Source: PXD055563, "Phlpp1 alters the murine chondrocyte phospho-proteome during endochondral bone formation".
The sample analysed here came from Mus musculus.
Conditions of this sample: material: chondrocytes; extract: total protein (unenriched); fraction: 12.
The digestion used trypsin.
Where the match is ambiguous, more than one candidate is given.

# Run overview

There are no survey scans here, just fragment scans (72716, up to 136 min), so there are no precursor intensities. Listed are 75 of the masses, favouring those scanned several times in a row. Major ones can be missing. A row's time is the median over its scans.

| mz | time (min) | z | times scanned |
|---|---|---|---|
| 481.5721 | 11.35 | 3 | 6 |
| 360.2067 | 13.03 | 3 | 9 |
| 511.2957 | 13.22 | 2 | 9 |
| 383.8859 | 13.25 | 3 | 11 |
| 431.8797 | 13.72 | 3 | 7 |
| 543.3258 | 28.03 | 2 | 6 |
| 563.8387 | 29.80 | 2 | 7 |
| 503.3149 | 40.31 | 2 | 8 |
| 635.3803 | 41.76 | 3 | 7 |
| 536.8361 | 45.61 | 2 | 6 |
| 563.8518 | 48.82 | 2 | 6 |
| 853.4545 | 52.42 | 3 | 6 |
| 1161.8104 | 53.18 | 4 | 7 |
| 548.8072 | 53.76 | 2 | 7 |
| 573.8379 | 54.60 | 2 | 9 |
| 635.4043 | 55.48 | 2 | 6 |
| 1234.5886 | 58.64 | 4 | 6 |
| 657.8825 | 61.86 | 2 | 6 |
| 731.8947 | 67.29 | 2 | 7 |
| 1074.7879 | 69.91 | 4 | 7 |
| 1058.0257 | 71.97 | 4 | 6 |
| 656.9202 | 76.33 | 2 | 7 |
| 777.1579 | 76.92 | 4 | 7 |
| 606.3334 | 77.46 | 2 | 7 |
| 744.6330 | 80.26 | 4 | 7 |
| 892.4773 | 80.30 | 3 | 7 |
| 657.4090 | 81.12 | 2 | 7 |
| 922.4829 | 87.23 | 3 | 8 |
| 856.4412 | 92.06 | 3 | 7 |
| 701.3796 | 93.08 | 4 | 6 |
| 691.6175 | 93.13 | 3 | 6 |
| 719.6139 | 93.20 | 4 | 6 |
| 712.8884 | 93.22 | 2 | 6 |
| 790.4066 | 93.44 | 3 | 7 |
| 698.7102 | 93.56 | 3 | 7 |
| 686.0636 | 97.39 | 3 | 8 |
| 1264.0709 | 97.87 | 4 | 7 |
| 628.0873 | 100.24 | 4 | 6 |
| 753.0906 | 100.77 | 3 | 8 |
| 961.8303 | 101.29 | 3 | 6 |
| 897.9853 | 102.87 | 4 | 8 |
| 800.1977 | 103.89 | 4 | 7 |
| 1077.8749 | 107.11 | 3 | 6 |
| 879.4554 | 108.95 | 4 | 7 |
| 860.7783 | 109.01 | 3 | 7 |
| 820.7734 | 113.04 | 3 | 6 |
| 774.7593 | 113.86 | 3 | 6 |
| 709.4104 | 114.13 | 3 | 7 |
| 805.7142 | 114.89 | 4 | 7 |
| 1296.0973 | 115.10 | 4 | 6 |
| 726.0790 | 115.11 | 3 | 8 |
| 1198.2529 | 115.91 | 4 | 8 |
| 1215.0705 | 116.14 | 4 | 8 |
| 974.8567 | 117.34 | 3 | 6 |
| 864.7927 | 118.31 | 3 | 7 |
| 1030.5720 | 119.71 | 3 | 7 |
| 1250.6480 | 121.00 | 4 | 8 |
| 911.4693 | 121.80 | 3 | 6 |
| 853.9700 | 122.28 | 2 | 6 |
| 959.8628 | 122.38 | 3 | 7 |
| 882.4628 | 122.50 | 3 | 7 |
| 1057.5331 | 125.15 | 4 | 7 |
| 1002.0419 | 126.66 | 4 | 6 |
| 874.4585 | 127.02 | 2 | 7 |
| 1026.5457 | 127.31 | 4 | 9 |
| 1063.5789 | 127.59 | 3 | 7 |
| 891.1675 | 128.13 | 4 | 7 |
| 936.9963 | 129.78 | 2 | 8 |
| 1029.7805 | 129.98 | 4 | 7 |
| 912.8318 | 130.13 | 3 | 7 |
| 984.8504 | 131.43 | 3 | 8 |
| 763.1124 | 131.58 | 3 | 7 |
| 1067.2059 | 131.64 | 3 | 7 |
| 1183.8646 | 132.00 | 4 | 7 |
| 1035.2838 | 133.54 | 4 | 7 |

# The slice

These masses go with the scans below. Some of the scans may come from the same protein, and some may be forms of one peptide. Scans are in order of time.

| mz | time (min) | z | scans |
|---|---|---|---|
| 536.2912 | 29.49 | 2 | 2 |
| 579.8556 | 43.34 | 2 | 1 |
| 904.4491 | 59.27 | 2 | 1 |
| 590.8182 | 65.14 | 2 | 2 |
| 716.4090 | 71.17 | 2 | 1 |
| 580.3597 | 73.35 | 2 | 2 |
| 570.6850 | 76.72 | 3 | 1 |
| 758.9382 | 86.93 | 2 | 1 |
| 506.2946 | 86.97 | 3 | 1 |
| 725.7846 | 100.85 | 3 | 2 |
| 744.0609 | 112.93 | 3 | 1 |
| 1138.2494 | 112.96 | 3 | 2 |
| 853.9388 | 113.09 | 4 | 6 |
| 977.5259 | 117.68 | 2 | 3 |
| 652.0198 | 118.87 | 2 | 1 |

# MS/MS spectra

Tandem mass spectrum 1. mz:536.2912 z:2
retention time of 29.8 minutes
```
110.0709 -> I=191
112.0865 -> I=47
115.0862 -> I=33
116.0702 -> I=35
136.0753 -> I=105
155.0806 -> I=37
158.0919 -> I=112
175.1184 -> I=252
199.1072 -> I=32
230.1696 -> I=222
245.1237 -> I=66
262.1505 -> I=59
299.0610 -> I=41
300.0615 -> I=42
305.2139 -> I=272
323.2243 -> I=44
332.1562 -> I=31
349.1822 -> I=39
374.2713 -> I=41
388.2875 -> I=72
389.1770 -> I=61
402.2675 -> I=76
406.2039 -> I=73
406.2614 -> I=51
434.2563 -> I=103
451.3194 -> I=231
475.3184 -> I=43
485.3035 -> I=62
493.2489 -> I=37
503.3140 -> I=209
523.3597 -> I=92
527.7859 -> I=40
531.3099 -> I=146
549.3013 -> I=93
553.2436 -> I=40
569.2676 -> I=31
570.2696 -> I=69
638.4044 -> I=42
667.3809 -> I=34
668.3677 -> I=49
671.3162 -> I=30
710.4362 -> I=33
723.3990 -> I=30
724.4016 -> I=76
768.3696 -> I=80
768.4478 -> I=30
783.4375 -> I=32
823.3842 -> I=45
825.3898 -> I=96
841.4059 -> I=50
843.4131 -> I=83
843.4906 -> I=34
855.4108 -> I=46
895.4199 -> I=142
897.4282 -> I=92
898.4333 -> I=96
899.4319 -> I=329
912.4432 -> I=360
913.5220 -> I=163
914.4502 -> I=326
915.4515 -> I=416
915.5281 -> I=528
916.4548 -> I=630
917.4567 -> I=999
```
Possible sequences:
1. [+304.2071]-PTYGSSR (0.99)
Labelled peaks: immonium R-NH3 = 112.0865; immonium Y = 136.0753; y1-NH3 = 158.0919; y1 = 175.1184; y2-NH3 = 245.1237; y2 = 262.1505; intact tag = 305.2139; y3-NH3 = 332.1562; y3 = 349.1822; a1 = 374.2713; y4-NH3 = 389.1770; b1 = 402.2675; y4 = 406.2039; a2 = 475.3184; b2-H2O = 485.3035; b2 = 503.3140; y5 = 569.2676; b4 = 723.3990

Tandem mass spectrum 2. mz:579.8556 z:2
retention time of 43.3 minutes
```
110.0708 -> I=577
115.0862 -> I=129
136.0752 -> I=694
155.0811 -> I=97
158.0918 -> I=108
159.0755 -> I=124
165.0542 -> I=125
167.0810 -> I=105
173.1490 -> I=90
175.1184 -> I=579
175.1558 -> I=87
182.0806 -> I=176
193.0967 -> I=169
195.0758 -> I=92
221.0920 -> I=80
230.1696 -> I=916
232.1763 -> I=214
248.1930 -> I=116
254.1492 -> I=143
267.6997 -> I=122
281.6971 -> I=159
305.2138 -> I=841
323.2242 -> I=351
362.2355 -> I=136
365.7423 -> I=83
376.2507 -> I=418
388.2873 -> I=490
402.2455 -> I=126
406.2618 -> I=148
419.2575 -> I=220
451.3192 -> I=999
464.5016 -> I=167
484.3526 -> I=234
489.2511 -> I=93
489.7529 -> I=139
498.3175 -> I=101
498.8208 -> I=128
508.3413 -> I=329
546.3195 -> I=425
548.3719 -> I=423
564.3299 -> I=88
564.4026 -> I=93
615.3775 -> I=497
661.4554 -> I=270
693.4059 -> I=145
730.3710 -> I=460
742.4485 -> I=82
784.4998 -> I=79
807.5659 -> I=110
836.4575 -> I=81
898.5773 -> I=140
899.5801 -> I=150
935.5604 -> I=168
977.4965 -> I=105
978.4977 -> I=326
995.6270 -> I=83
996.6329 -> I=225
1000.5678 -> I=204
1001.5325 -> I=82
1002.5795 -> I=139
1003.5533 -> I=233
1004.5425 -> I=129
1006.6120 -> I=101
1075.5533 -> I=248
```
Possible sequences: no confident match

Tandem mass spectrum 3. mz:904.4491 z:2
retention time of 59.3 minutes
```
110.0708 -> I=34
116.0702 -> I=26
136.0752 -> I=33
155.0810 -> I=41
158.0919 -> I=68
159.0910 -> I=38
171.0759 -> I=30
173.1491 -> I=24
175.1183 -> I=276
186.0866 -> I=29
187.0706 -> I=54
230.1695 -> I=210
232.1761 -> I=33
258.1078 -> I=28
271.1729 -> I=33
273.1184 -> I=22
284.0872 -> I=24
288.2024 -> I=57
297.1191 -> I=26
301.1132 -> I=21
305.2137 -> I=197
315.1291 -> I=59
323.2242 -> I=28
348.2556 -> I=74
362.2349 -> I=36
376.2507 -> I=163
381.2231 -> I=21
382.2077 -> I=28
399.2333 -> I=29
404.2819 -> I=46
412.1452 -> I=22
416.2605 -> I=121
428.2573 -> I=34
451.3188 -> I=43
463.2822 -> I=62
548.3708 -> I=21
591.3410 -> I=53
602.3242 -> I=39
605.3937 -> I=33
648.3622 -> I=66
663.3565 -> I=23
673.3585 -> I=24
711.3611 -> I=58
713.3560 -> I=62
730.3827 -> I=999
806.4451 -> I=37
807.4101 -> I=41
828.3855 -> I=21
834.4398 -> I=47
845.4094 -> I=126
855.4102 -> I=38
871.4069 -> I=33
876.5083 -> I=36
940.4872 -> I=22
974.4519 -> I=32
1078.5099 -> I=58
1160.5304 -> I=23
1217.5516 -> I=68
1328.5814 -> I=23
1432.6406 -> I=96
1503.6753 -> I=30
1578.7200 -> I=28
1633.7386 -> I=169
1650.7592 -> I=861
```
Possible sequences:
1. [+304.2071]-ASQGWEDGAGEQLR (0.99)
Labelled peaks: y1-NH3 = 158.0919; immonium W = 159.0910; y1 = 175.1183; internal QG = 186.0866; internal GE = 187.0706; internal EQ = 258.1078; y2-NH3 = 271.1729; internal SQG = 273.1184; y2 = 288.2024; internal GEQ-H2O = 297.1191; internal DGAG = 301.1132; intact tag = 305.2137; internal GEQ = 315.1291; a1 = 348.2556; b1 = 376.2507; y3-NH3 = 399.2333; y3 = 416.2605; b2 = 463.2822; b3 = 591.3410; y5 = 602.3242; b4 = 648.3622; y6 = 673.3585; y7-NH3 = 713.3560; y7 = 730.3827; a5 = 806.4451; y8-NH3 = 828.3855; b5 = 834.4398; y8 = 845.4094; y9 = 974.4519; b7 = 1078.5099; y10 = 1160.5304; y11 = 1217.5516; y12-NH3 = 1328.5814; y13 = 1432.6406; b12-NH3 = 1503.6753

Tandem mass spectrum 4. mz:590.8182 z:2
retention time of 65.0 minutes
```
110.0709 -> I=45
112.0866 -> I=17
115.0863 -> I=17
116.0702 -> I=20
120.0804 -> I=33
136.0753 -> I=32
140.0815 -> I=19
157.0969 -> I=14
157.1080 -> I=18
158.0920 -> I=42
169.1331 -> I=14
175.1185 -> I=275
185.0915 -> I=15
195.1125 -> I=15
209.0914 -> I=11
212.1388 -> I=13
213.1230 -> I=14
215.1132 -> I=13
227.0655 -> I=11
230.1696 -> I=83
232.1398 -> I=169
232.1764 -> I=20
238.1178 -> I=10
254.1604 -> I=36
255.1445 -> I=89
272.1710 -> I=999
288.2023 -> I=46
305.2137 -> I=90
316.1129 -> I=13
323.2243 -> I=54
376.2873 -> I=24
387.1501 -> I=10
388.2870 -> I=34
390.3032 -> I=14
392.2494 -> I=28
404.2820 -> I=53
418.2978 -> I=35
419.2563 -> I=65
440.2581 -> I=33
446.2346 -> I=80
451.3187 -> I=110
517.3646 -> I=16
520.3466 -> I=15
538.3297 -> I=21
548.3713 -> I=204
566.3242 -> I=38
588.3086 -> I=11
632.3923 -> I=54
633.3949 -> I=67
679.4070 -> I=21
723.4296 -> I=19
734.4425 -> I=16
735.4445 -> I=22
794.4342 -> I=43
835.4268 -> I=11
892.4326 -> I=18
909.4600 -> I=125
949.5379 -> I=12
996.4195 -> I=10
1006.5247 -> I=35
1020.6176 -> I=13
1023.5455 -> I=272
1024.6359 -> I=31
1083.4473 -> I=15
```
Possible sequences:
1. [+304.2071]-NFLDDPR (0.98)
Labelled peaks: immonium R-NH3 = 112.0866; immonium F = 120.0804; y1-H2O = 157.1080; y1-NH3 = 158.0920; y1 = 175.1185; y2-H2O = 254.1604; y2-NH3 = 255.1445; y2 = 272.1710; intact tag = 305.2137; b1 = 419.2563; a2 = 538.3297; b2 = 566.3242; b3 = 679.4070; b4 = 794.4342; b5-NH3 = 892.4326; b5 = 909.4600

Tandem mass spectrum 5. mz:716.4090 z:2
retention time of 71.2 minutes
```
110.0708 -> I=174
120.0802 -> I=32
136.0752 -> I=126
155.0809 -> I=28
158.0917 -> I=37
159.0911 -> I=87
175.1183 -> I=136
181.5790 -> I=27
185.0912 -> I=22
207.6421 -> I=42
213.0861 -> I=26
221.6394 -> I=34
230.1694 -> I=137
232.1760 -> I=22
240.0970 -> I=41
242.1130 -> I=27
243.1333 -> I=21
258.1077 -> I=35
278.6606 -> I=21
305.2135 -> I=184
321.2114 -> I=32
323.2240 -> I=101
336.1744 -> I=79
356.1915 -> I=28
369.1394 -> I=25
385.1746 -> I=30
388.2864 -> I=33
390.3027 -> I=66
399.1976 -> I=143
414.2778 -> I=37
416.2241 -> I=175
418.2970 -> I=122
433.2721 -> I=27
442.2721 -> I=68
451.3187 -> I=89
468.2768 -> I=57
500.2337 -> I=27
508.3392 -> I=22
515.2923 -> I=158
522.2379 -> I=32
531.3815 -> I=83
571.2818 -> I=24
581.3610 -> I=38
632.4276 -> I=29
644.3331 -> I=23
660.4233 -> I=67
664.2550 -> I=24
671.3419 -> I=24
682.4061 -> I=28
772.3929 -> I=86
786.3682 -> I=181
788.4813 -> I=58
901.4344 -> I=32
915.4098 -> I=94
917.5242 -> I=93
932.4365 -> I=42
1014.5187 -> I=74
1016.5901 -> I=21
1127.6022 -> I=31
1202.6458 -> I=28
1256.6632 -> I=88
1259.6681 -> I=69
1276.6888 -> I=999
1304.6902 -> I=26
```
Possible sequences:
1. [+304.2071]-LLEQEVPGSR (0.99)
Labelled peaks: y1-NH3 = 158.0917; y1 = 175.1183; internal PGS = 242.1130; intact tag = 305.2135; a1 = 390.3027; y4-NH3 = 399.1976; y4 = 416.2241; b1 = 418.2970; internal LEQE = 500.2337; y5 = 515.2923; b2 = 531.3815; a3 = 632.4276; y6 = 644.3331; b3 = 660.4233; y7 = 772.3929; b4 = 788.4813; y8 = 901.4344; b5 = 917.5242; y9 = 1014.5187; b6 = 1016.5901

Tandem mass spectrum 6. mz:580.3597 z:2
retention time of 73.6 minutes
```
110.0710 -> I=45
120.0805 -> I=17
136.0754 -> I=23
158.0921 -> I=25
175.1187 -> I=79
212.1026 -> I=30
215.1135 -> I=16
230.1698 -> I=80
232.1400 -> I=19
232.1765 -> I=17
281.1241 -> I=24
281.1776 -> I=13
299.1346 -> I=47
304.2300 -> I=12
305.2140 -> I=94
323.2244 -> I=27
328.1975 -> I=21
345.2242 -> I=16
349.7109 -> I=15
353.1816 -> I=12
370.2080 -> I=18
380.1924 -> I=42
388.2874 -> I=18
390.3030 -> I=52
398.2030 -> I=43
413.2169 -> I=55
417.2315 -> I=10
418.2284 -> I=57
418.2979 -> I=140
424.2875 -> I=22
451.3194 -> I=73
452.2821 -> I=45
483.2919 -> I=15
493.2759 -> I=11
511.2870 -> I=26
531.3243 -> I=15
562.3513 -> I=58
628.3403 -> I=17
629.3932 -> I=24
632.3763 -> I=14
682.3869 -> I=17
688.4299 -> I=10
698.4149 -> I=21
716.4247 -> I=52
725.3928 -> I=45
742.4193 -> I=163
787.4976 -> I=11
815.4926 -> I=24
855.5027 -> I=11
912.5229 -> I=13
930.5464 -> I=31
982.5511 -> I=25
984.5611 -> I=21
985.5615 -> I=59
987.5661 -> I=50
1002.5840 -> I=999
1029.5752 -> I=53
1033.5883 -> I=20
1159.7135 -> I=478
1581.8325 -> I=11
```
Possible sequences:
1. [+304.2071]-LPNSVLGR (0.99)
Labelled peaks: y1-NH3 = 158.0921; y1 = 175.1187; y2-NH3 = 215.1135; y2 = 232.1400; internal PNS-H2O = 281.1241; internal PNS = 299.1346; intact tag = 305.2140; y3-NH3 = 328.1975; y3 = 345.2242; a1 = 390.3030; internal PNSV = 398.2030; b1 = 418.2979; internal PNSVL = 511.2870; y5 = 531.3243; y6-NH3 = 628.3403; b3 = 629.3932; a4 = 688.4299; b4-H2O = 698.4149; b4 = 716.4247; y7-NH3 = 725.3928; y7 = 742.4193; a5 = 787.4976; b5 = 815.4926; precursor = 1159.7135

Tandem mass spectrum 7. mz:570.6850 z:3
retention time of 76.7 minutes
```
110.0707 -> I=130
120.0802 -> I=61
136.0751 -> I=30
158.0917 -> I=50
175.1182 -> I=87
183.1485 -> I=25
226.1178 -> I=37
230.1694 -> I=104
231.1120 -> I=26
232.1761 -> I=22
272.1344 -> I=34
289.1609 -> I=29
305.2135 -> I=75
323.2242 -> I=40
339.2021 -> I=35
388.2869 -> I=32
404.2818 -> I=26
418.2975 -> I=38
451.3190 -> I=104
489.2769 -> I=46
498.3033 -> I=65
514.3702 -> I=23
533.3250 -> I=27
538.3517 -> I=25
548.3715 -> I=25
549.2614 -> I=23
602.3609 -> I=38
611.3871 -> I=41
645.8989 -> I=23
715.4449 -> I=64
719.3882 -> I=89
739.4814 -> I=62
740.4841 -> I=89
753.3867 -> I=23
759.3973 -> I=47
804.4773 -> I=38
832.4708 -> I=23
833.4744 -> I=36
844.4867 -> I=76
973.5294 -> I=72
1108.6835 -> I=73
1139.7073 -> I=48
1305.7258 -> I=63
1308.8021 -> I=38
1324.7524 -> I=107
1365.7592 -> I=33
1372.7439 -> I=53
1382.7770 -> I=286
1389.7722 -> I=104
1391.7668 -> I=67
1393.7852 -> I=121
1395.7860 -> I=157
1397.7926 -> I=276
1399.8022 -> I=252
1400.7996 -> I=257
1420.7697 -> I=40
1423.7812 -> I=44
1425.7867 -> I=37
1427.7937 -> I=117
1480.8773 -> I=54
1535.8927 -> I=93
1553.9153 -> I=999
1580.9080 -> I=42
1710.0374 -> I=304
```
Possible sequences:
1. [+304.2071]-K[+304.2071]EELLSLGGR (0.90)
Labelled peaks: y1-NH3 = 158.0917; y1 = 175.1182; y3-NH3 = 272.1344; y3 = 289.1609; intact tag = 305.2135; y5 = 489.2769; b3++ = 498.3033; y6 = 602.3609; b5++ = 611.3871; b6-H2O++ = 645.8989; y7 = 715.4449; y8 = 844.4867; y9 = 973.5294; b4 = 1108.6835; b6 = 1308.8021; precursor = 1710.0374

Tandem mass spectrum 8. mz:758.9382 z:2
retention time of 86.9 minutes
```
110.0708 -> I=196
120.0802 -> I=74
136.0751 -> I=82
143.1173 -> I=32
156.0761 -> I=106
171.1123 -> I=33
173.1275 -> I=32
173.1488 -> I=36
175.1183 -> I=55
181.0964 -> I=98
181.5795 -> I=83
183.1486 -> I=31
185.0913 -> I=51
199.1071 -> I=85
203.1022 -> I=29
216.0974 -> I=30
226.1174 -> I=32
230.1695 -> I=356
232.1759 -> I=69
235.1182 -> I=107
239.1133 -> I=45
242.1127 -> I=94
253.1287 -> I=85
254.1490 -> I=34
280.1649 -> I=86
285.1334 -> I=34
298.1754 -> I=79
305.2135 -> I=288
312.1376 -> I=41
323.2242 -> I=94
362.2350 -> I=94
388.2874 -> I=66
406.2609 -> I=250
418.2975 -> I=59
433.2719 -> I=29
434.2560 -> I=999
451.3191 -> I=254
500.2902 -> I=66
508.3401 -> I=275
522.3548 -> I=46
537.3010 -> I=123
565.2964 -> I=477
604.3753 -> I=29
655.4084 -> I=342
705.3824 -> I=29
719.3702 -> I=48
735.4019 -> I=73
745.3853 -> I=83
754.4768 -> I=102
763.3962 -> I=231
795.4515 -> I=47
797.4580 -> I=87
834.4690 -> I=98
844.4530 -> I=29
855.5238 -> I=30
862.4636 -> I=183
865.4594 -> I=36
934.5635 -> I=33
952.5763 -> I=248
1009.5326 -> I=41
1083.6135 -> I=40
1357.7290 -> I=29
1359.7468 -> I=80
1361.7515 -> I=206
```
Possible sequences:
1. [+304.2071]-EMPTVFGK[+304.2071] (0.99)
Labelled peaks: immonium F = 120.0802; internal PT-CO = 171.1123; internal PT-H2O = 181.0964; internal PT = 199.1071; internal PTV-H2O = 280.1649; internal PTV = 298.1754; intact tag = 305.2135; a1 = 406.2609; b1 = 434.2560; y1 = 451.3191; y2 = 508.3401; a2 = 537.3010; b2 = 565.2964; y3 = 655.4084; a4 = 735.4019; b4-H2O = 745.3853; y4 = 754.4768; b4 = 763.3962; a5 = 834.4690; b5-H2O = 844.4530; y5 = 855.5238; b5 = 862.4636; y6-H2O = 934.5635; y6 = 952.5763; b6 = 1009.5326; y7 = 1083.6135

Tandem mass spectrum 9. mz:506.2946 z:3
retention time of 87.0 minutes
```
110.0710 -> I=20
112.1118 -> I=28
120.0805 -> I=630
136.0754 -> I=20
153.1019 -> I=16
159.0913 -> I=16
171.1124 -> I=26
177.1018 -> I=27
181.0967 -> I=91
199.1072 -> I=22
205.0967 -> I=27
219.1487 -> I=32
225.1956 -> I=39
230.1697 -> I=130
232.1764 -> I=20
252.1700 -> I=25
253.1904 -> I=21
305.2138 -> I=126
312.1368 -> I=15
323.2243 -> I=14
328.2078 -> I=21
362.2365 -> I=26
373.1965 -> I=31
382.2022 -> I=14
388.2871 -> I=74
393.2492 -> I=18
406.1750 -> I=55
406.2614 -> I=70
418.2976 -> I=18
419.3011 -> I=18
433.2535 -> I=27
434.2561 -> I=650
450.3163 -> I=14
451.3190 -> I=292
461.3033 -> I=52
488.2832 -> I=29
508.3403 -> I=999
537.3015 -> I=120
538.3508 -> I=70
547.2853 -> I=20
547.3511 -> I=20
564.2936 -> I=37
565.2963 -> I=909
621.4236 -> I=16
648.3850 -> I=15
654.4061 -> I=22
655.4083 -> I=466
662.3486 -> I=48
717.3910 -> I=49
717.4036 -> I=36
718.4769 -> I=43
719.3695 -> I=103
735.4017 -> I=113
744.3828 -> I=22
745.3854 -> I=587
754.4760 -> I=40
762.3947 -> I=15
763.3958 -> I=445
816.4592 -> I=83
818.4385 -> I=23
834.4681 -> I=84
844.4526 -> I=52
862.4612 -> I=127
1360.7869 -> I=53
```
Same neutral mass as scan 8, in a different charge state and at about the same time. Recurring here: scan 8's b1, b2, b4, b5, y1, y2, y3 and y4.
Possible sequences:
1. [+304.2071]-EMPTVFGK[+304.2071] (0.99)
Labelled peaks: immonium F = 120.0805; internal PT-CO = 171.1124; internal FG-CO = 177.1018; internal PT-H2O = 181.0967; internal PT = 199.1072; internal FG = 205.0967; intact tag = 305.2138; y3++ = 328.2078; a1 = 406.2614; b1 = 434.2561; y1 = 451.3190; y2 = 508.3403; a2 = 537.3015; b2-H2O = 547.2853; b2 = 565.2963; y3 = 655.4083; b3 = 662.3486; a4 = 735.4017; b4-H2O = 745.3854; y4 = 754.4760; b4 = 763.3958; a5 = 834.4681; b5-H2O = 844.4526; b5 = 862.4612

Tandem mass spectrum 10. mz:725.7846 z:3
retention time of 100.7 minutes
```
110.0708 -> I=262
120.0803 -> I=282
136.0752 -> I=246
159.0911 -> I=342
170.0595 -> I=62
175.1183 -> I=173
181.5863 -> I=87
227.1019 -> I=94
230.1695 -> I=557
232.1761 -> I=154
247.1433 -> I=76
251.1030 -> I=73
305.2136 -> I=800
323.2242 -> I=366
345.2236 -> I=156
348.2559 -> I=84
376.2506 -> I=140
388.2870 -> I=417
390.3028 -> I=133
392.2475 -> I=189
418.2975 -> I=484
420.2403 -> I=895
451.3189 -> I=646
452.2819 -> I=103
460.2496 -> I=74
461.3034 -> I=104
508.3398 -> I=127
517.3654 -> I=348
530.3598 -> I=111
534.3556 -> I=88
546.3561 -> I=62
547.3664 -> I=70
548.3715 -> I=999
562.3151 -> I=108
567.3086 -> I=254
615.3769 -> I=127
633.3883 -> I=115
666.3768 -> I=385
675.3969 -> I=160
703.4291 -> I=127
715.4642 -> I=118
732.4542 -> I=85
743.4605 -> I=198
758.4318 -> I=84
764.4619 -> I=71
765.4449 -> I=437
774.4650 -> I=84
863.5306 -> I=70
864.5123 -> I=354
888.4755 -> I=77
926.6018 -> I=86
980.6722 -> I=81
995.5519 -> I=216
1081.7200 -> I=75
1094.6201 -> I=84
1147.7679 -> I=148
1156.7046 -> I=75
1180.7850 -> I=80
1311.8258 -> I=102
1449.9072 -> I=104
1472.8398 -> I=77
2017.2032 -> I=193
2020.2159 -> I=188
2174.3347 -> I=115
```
Possible sequences:
1. [+304.2071]-N[+0.9840]FVVVMVTK[+304.2071]PK[+304.2071] (0.99)
Labelled peaks: immonium F = 120.0803; intact tag = 305.2136; a1 = 392.2475; b1 = 420.2403; y1 = 451.3189; y2-H2O = 530.3598; y2 = 548.3715; b2 = 567.3086; b3 = 666.3768; internal MVTK[+304.2071] = 764.4619; b4 = 765.4449; b5 = 864.5123; y3 = 980.6722; b6 = 995.5519; y4 = 1081.7200; b7 = 1094.6201; y5 = 1180.7850; y6 = 1311.8258

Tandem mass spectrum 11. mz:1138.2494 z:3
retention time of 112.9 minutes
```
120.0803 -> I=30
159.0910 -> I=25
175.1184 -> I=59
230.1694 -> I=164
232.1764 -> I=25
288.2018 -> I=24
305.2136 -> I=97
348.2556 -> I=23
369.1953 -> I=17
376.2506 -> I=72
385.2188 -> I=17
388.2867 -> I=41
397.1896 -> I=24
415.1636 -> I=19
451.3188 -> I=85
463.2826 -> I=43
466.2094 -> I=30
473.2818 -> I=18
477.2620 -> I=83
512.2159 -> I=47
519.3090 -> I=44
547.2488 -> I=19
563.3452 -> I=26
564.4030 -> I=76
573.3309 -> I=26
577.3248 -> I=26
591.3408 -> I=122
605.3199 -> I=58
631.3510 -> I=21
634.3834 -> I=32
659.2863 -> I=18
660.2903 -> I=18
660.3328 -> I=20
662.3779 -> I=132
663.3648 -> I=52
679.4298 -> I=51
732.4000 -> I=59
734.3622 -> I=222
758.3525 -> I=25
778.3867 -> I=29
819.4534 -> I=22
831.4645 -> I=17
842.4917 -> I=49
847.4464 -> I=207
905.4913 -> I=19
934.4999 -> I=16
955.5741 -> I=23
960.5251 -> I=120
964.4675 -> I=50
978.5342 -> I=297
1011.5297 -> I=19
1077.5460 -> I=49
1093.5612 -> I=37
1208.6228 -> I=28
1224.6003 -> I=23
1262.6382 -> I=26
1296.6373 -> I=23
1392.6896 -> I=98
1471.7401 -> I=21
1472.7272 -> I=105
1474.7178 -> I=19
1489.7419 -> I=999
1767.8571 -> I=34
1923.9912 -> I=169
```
Possible sequences:
1. [+304.2071]-GDGAELIWDK[+304.2071]DDPPAMDFVTSAANLR (0.99)
Labelled peaks: immonium F = 120.0803; immonium W = 159.0910; y1 = 175.1184; y2 = 288.2018; intact tag = 305.2136; y3-NH3 = 385.2188; internal PPAM = 397.1896; internal PAMD = 415.1636; y4 = 473.2818; b2 = 477.2620; internal PPAMD = 512.2159; a4 = 577.3248; b4 = 605.3199; y6 = 631.3510; internal PPAMDF = 659.2863; internal DK[+304.2071]D = 663.3648; y7 = 732.4000; b5 = 734.3622; internal DK[+304.2071]DD = 778.3867; a6 = 819.4534; y8 = 831.4645; b6 = 847.4464; b7 = 960.5251; y9 = 978.5342; y10 = 1093.5612; y11 = 1224.6003; y13 = 1392.6896; y14-H2O = 1471.7401; y14-NH3 = 1472.7272; y14 = 1489.7419; b12 = 1923.9912

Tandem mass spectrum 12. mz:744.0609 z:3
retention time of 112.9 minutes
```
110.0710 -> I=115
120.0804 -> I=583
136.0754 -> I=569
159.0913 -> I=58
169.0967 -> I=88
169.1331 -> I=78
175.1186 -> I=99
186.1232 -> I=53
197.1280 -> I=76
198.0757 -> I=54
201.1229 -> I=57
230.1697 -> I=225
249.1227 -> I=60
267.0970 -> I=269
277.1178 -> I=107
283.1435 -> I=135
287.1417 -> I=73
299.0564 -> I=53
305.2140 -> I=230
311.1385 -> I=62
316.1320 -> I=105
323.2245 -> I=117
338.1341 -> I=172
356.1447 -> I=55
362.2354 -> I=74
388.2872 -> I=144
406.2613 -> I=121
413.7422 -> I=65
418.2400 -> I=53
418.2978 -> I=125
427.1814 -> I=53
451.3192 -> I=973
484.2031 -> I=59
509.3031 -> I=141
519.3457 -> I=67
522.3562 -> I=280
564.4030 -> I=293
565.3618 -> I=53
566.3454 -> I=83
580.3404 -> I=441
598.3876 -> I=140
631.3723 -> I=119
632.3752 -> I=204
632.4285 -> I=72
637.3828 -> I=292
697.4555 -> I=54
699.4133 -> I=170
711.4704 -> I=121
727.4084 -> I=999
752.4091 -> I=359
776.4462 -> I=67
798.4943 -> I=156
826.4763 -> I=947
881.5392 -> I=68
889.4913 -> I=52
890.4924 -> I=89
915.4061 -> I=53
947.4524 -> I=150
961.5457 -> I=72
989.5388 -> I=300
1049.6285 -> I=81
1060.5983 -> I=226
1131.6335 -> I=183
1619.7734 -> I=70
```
Possible sequences:
1. [+304.2071]-GFAFVYFENVDDAK[+304.2071] (0.99)
Labelled peaks: immonium F = 120.0804; immonium Y = 136.0754; internal FE-CO = 249.1227; internal FE = 277.1178; internal YF-CO = 283.1435; intact tag = 305.2140; internal YF = 311.1385; b1 = 362.2354; y1 = 451.3192; b2 = 509.3031; y2 = 522.3562; b3 = 580.3404; y3 = 637.3828; a4 = 699.4133; b4 = 727.4084; y4 = 752.4091; b5 = 826.4763; a6 = 961.5457; b6 = 989.5388

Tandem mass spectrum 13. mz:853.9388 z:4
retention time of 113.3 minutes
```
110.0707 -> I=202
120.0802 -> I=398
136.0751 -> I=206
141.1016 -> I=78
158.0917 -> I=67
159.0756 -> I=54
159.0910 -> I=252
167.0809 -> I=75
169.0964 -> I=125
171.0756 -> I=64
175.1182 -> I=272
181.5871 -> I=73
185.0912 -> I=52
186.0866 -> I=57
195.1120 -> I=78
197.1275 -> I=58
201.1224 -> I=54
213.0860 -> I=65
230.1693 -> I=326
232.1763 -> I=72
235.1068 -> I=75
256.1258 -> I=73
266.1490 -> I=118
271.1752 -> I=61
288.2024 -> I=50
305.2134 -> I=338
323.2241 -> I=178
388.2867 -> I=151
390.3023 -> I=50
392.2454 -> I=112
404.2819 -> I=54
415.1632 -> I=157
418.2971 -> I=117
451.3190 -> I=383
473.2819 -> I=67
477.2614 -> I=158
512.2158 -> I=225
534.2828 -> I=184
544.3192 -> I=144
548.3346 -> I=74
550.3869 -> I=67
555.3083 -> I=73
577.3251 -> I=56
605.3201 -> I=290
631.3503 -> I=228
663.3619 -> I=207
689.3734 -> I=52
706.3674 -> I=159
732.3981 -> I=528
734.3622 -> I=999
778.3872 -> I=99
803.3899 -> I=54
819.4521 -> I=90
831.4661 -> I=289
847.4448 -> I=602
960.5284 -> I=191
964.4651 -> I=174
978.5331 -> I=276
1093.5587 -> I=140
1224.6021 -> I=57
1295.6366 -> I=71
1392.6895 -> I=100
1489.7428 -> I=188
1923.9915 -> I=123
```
Same neutral mass as scan 11, in a different charge state and at about the same time. The peaks in common include scan 11's y6, y7, y8, y9, y10, y11, y13 and y14.
Possible sequences:
1. [+304.2071]-GDGAELIWDK[+304.2071]DDPPAMDFVTSAANLR (0.99)
Labelled peaks: immonium F = 120.0802; internal PA-CO = 141.1016; y1-NH3 = 158.0917; internal SA = 159.0756; immonium W = 159.0910; internal PA = 169.0964; y1 = 175.1182; internal DP-CO = 185.0912; internal AN = 186.0866; internal PP = 195.1120; internal VT = 201.1224; internal DP = 213.0860; internal PPA = 266.1490; y2-NH3 = 271.1752; y2 = 288.2024; intact tag = 305.2134; internal PAMD = 415.1632; y4 = 473.2819; b2 = 477.2614; internal PPAMD = 512.2158; b3 = 534.2828; y5 = 544.3192; internal DK[+304.2071] = 548.3346; a4 = 577.3251; b4 = 605.3201; y6 = 631.3503; internal DK[+304.2071]D = 663.3619; a5 = 706.3674; y7 = 732.3981; b5 = 734.3622; internal DK[+304.2071]DD = 778.3872; a6 = 819.4521; y8 = 831.4661; b6 = 847.4448; b7 = 960.5284; y9 = 978.5331; y10 = 1093.5587; y11 = 1224.6021; y12 = 1295.6366; y13 = 1392.6895; y14 = 1489.7428; b12 = 1923.9915

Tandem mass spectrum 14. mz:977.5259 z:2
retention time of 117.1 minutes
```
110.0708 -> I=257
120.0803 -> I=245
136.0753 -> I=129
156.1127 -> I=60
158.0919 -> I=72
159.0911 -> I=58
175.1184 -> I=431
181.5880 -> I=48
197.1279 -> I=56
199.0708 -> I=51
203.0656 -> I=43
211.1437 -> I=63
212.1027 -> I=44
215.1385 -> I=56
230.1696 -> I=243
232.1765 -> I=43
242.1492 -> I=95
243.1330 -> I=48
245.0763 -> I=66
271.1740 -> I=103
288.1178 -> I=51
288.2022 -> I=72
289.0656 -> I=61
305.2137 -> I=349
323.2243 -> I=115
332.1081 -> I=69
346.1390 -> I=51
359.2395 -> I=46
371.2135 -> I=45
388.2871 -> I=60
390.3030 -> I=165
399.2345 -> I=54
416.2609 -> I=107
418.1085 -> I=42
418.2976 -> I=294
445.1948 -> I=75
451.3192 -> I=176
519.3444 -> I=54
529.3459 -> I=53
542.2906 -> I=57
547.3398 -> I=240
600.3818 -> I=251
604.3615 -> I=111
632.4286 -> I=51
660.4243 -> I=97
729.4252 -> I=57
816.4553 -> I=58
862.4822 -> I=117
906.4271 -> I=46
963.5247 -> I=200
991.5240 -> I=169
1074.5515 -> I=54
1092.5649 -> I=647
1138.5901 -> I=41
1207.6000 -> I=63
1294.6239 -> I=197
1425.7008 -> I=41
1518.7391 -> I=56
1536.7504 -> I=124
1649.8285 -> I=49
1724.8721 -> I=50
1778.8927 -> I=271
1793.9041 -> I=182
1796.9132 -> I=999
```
Possible sequences:
1. [+304.2071]-LEISDEFSEAIGALR (0.99)
Labelled peaks: immonium F = 120.0803; y1-NH3 = 158.0919; y1 = 175.1184; internal SD = 203.0656; internal EI-CO = 215.1385; internal AIG = 242.1492; internal EI = 243.1330; internal DE = 245.0763; y2-NH3 = 271.1740; internal SEA = 288.1178; y2 = 288.2022; intact tag = 305.2137; internal SDE = 332.1081; y3 = 359.2395; a1 = 390.3030; y4-NH3 = 399.2345; y4 = 416.2609; b1 = 418.2976; internal EISD = 445.1948; a2 = 519.3444; y5 = 529.3459; b2 = 547.3398; y6 = 600.3818; a3 = 632.4286; b3 = 660.4243; y7 = 729.4252; y8 = 816.4553; b5 = 862.4822; y9 = 963.5247; b6 = 991.5240; y10-H2O = 1074.5515; y10 = 1092.5649; b7 = 1138.5901; y11 = 1207.6000; y12 = 1294.6239; b10 = 1425.7008; y14-H2O = 1518.7391; y14 = 1536.7504

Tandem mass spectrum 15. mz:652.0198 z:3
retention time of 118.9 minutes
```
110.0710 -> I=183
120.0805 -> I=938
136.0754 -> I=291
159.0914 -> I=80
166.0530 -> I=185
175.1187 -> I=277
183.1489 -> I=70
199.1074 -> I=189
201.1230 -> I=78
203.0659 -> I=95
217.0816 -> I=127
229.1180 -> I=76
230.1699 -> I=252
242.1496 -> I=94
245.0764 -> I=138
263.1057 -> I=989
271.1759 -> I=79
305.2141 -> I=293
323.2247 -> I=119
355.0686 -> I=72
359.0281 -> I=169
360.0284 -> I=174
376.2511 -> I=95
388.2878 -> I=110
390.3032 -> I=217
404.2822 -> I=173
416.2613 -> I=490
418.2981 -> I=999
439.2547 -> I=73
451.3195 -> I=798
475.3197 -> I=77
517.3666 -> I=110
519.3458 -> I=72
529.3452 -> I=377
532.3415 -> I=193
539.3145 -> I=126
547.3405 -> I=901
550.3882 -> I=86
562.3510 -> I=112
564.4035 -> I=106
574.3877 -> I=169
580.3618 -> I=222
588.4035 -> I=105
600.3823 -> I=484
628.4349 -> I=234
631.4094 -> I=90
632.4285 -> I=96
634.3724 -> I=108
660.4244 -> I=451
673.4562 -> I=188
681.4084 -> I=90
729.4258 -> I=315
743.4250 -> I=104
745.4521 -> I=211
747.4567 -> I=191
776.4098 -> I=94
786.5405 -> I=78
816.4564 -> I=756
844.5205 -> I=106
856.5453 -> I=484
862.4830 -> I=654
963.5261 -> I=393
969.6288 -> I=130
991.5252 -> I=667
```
The same neutral mass as scan 14, at another charge, but 2 min later. The peaks in common include that scan's b6, y1, y4, y5, y6, y7, y8 and y9.
Possible sequences:
1. [+304.2071]-LEISDEFSEAIGALR (0.99)
Labelled peaks: immonium F = 120.0805; y1 = 175.1187; internal IS = 201.1230; internal SD = 203.0659; internal SE = 217.0816; internal AIG = 242.1496; internal DE = 245.0764; y2-NH3 = 271.1759; intact tag = 305.2141; a1 = 390.3032; y4 = 416.2613; b1 = 418.2981; a2 = 519.3458; y5 = 529.3452; b2 = 547.3405; y6 = 600.3823; a3 = 632.4285; b3 = 660.4244; y7 = 729.4258; b4 = 747.4567; y8 = 816.4564; b5 = 862.4830; y9 = 963.5261; b6 = 991.5252

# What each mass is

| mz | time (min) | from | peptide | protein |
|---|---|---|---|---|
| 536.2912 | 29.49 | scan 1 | [+304.2071]-PTYGSSR | Tra2b |
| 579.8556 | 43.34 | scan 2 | no label | - |
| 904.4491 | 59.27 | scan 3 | [+304.2071]-ASQGWEDGAGEQLR | Ccdc9 |
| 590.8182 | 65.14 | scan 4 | [+304.2071]-NFLDDPR | Ccdc9 |
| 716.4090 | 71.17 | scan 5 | [+304.2071]-LLEQEVPGSR | Ehd2 |
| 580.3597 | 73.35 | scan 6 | [+304.2071]-LPNSVLGR | Ehd2 |
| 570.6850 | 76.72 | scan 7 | [+304.2071]-K[+304.2071]EELLSLGGR | Skic3 |
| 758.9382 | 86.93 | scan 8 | [+304.2071]-EMPTVFGK[+304.2071] | Ehd2 |
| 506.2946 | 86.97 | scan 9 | [+304.2071]-EMPTVFGK[+304.2071] | Ehd2 |
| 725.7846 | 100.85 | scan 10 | [+304.2071]-N[+0.9840]FVVVMVTK[+304.2071]PK[+304.2071] | Rad23b |
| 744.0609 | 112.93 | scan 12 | [+304.2071]-GFAFVYFENVDDAK[+304.2071] | Tra2b |
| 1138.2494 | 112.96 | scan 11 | [+304.2071]-GDGAELIWDK[+304.2071]DDPPAMDFVTSAANLR | Uba2 |
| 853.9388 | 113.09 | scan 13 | [+304.2071]-GDGAELIWDK[+304.2071]DDPPAMDFVTSAANLR | Uba2 |
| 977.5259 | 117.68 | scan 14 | [+304.2071]-LEISDEFSEAIGALR | Ehd2 |
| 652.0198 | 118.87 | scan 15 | [+304.2071]-LEISDEFSEAIGALR | Ehd2 |

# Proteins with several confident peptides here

- Scans 1 and 12: 2 peptides of Transformer-2 protein homolog beta (Tra2b, P62996). These scans cover residues 160-173 and 211-217 of its 288 residues.
- Scans 3 and 4: 2 peptides of Coiled-coil domain-containing protein 9 (Ccdc9, Q8VC31). These scans cover residues 107-120 and 191-197 of its 543 residues.
- Scans 5, 6, 8, 9, 14 and 15: 4 peptides of EH domain-containing protein 2 (Ehd2, Q8BH64). These scans cover residues 78-87, 194-208, 317-324 and 481-488 of its 543 residues.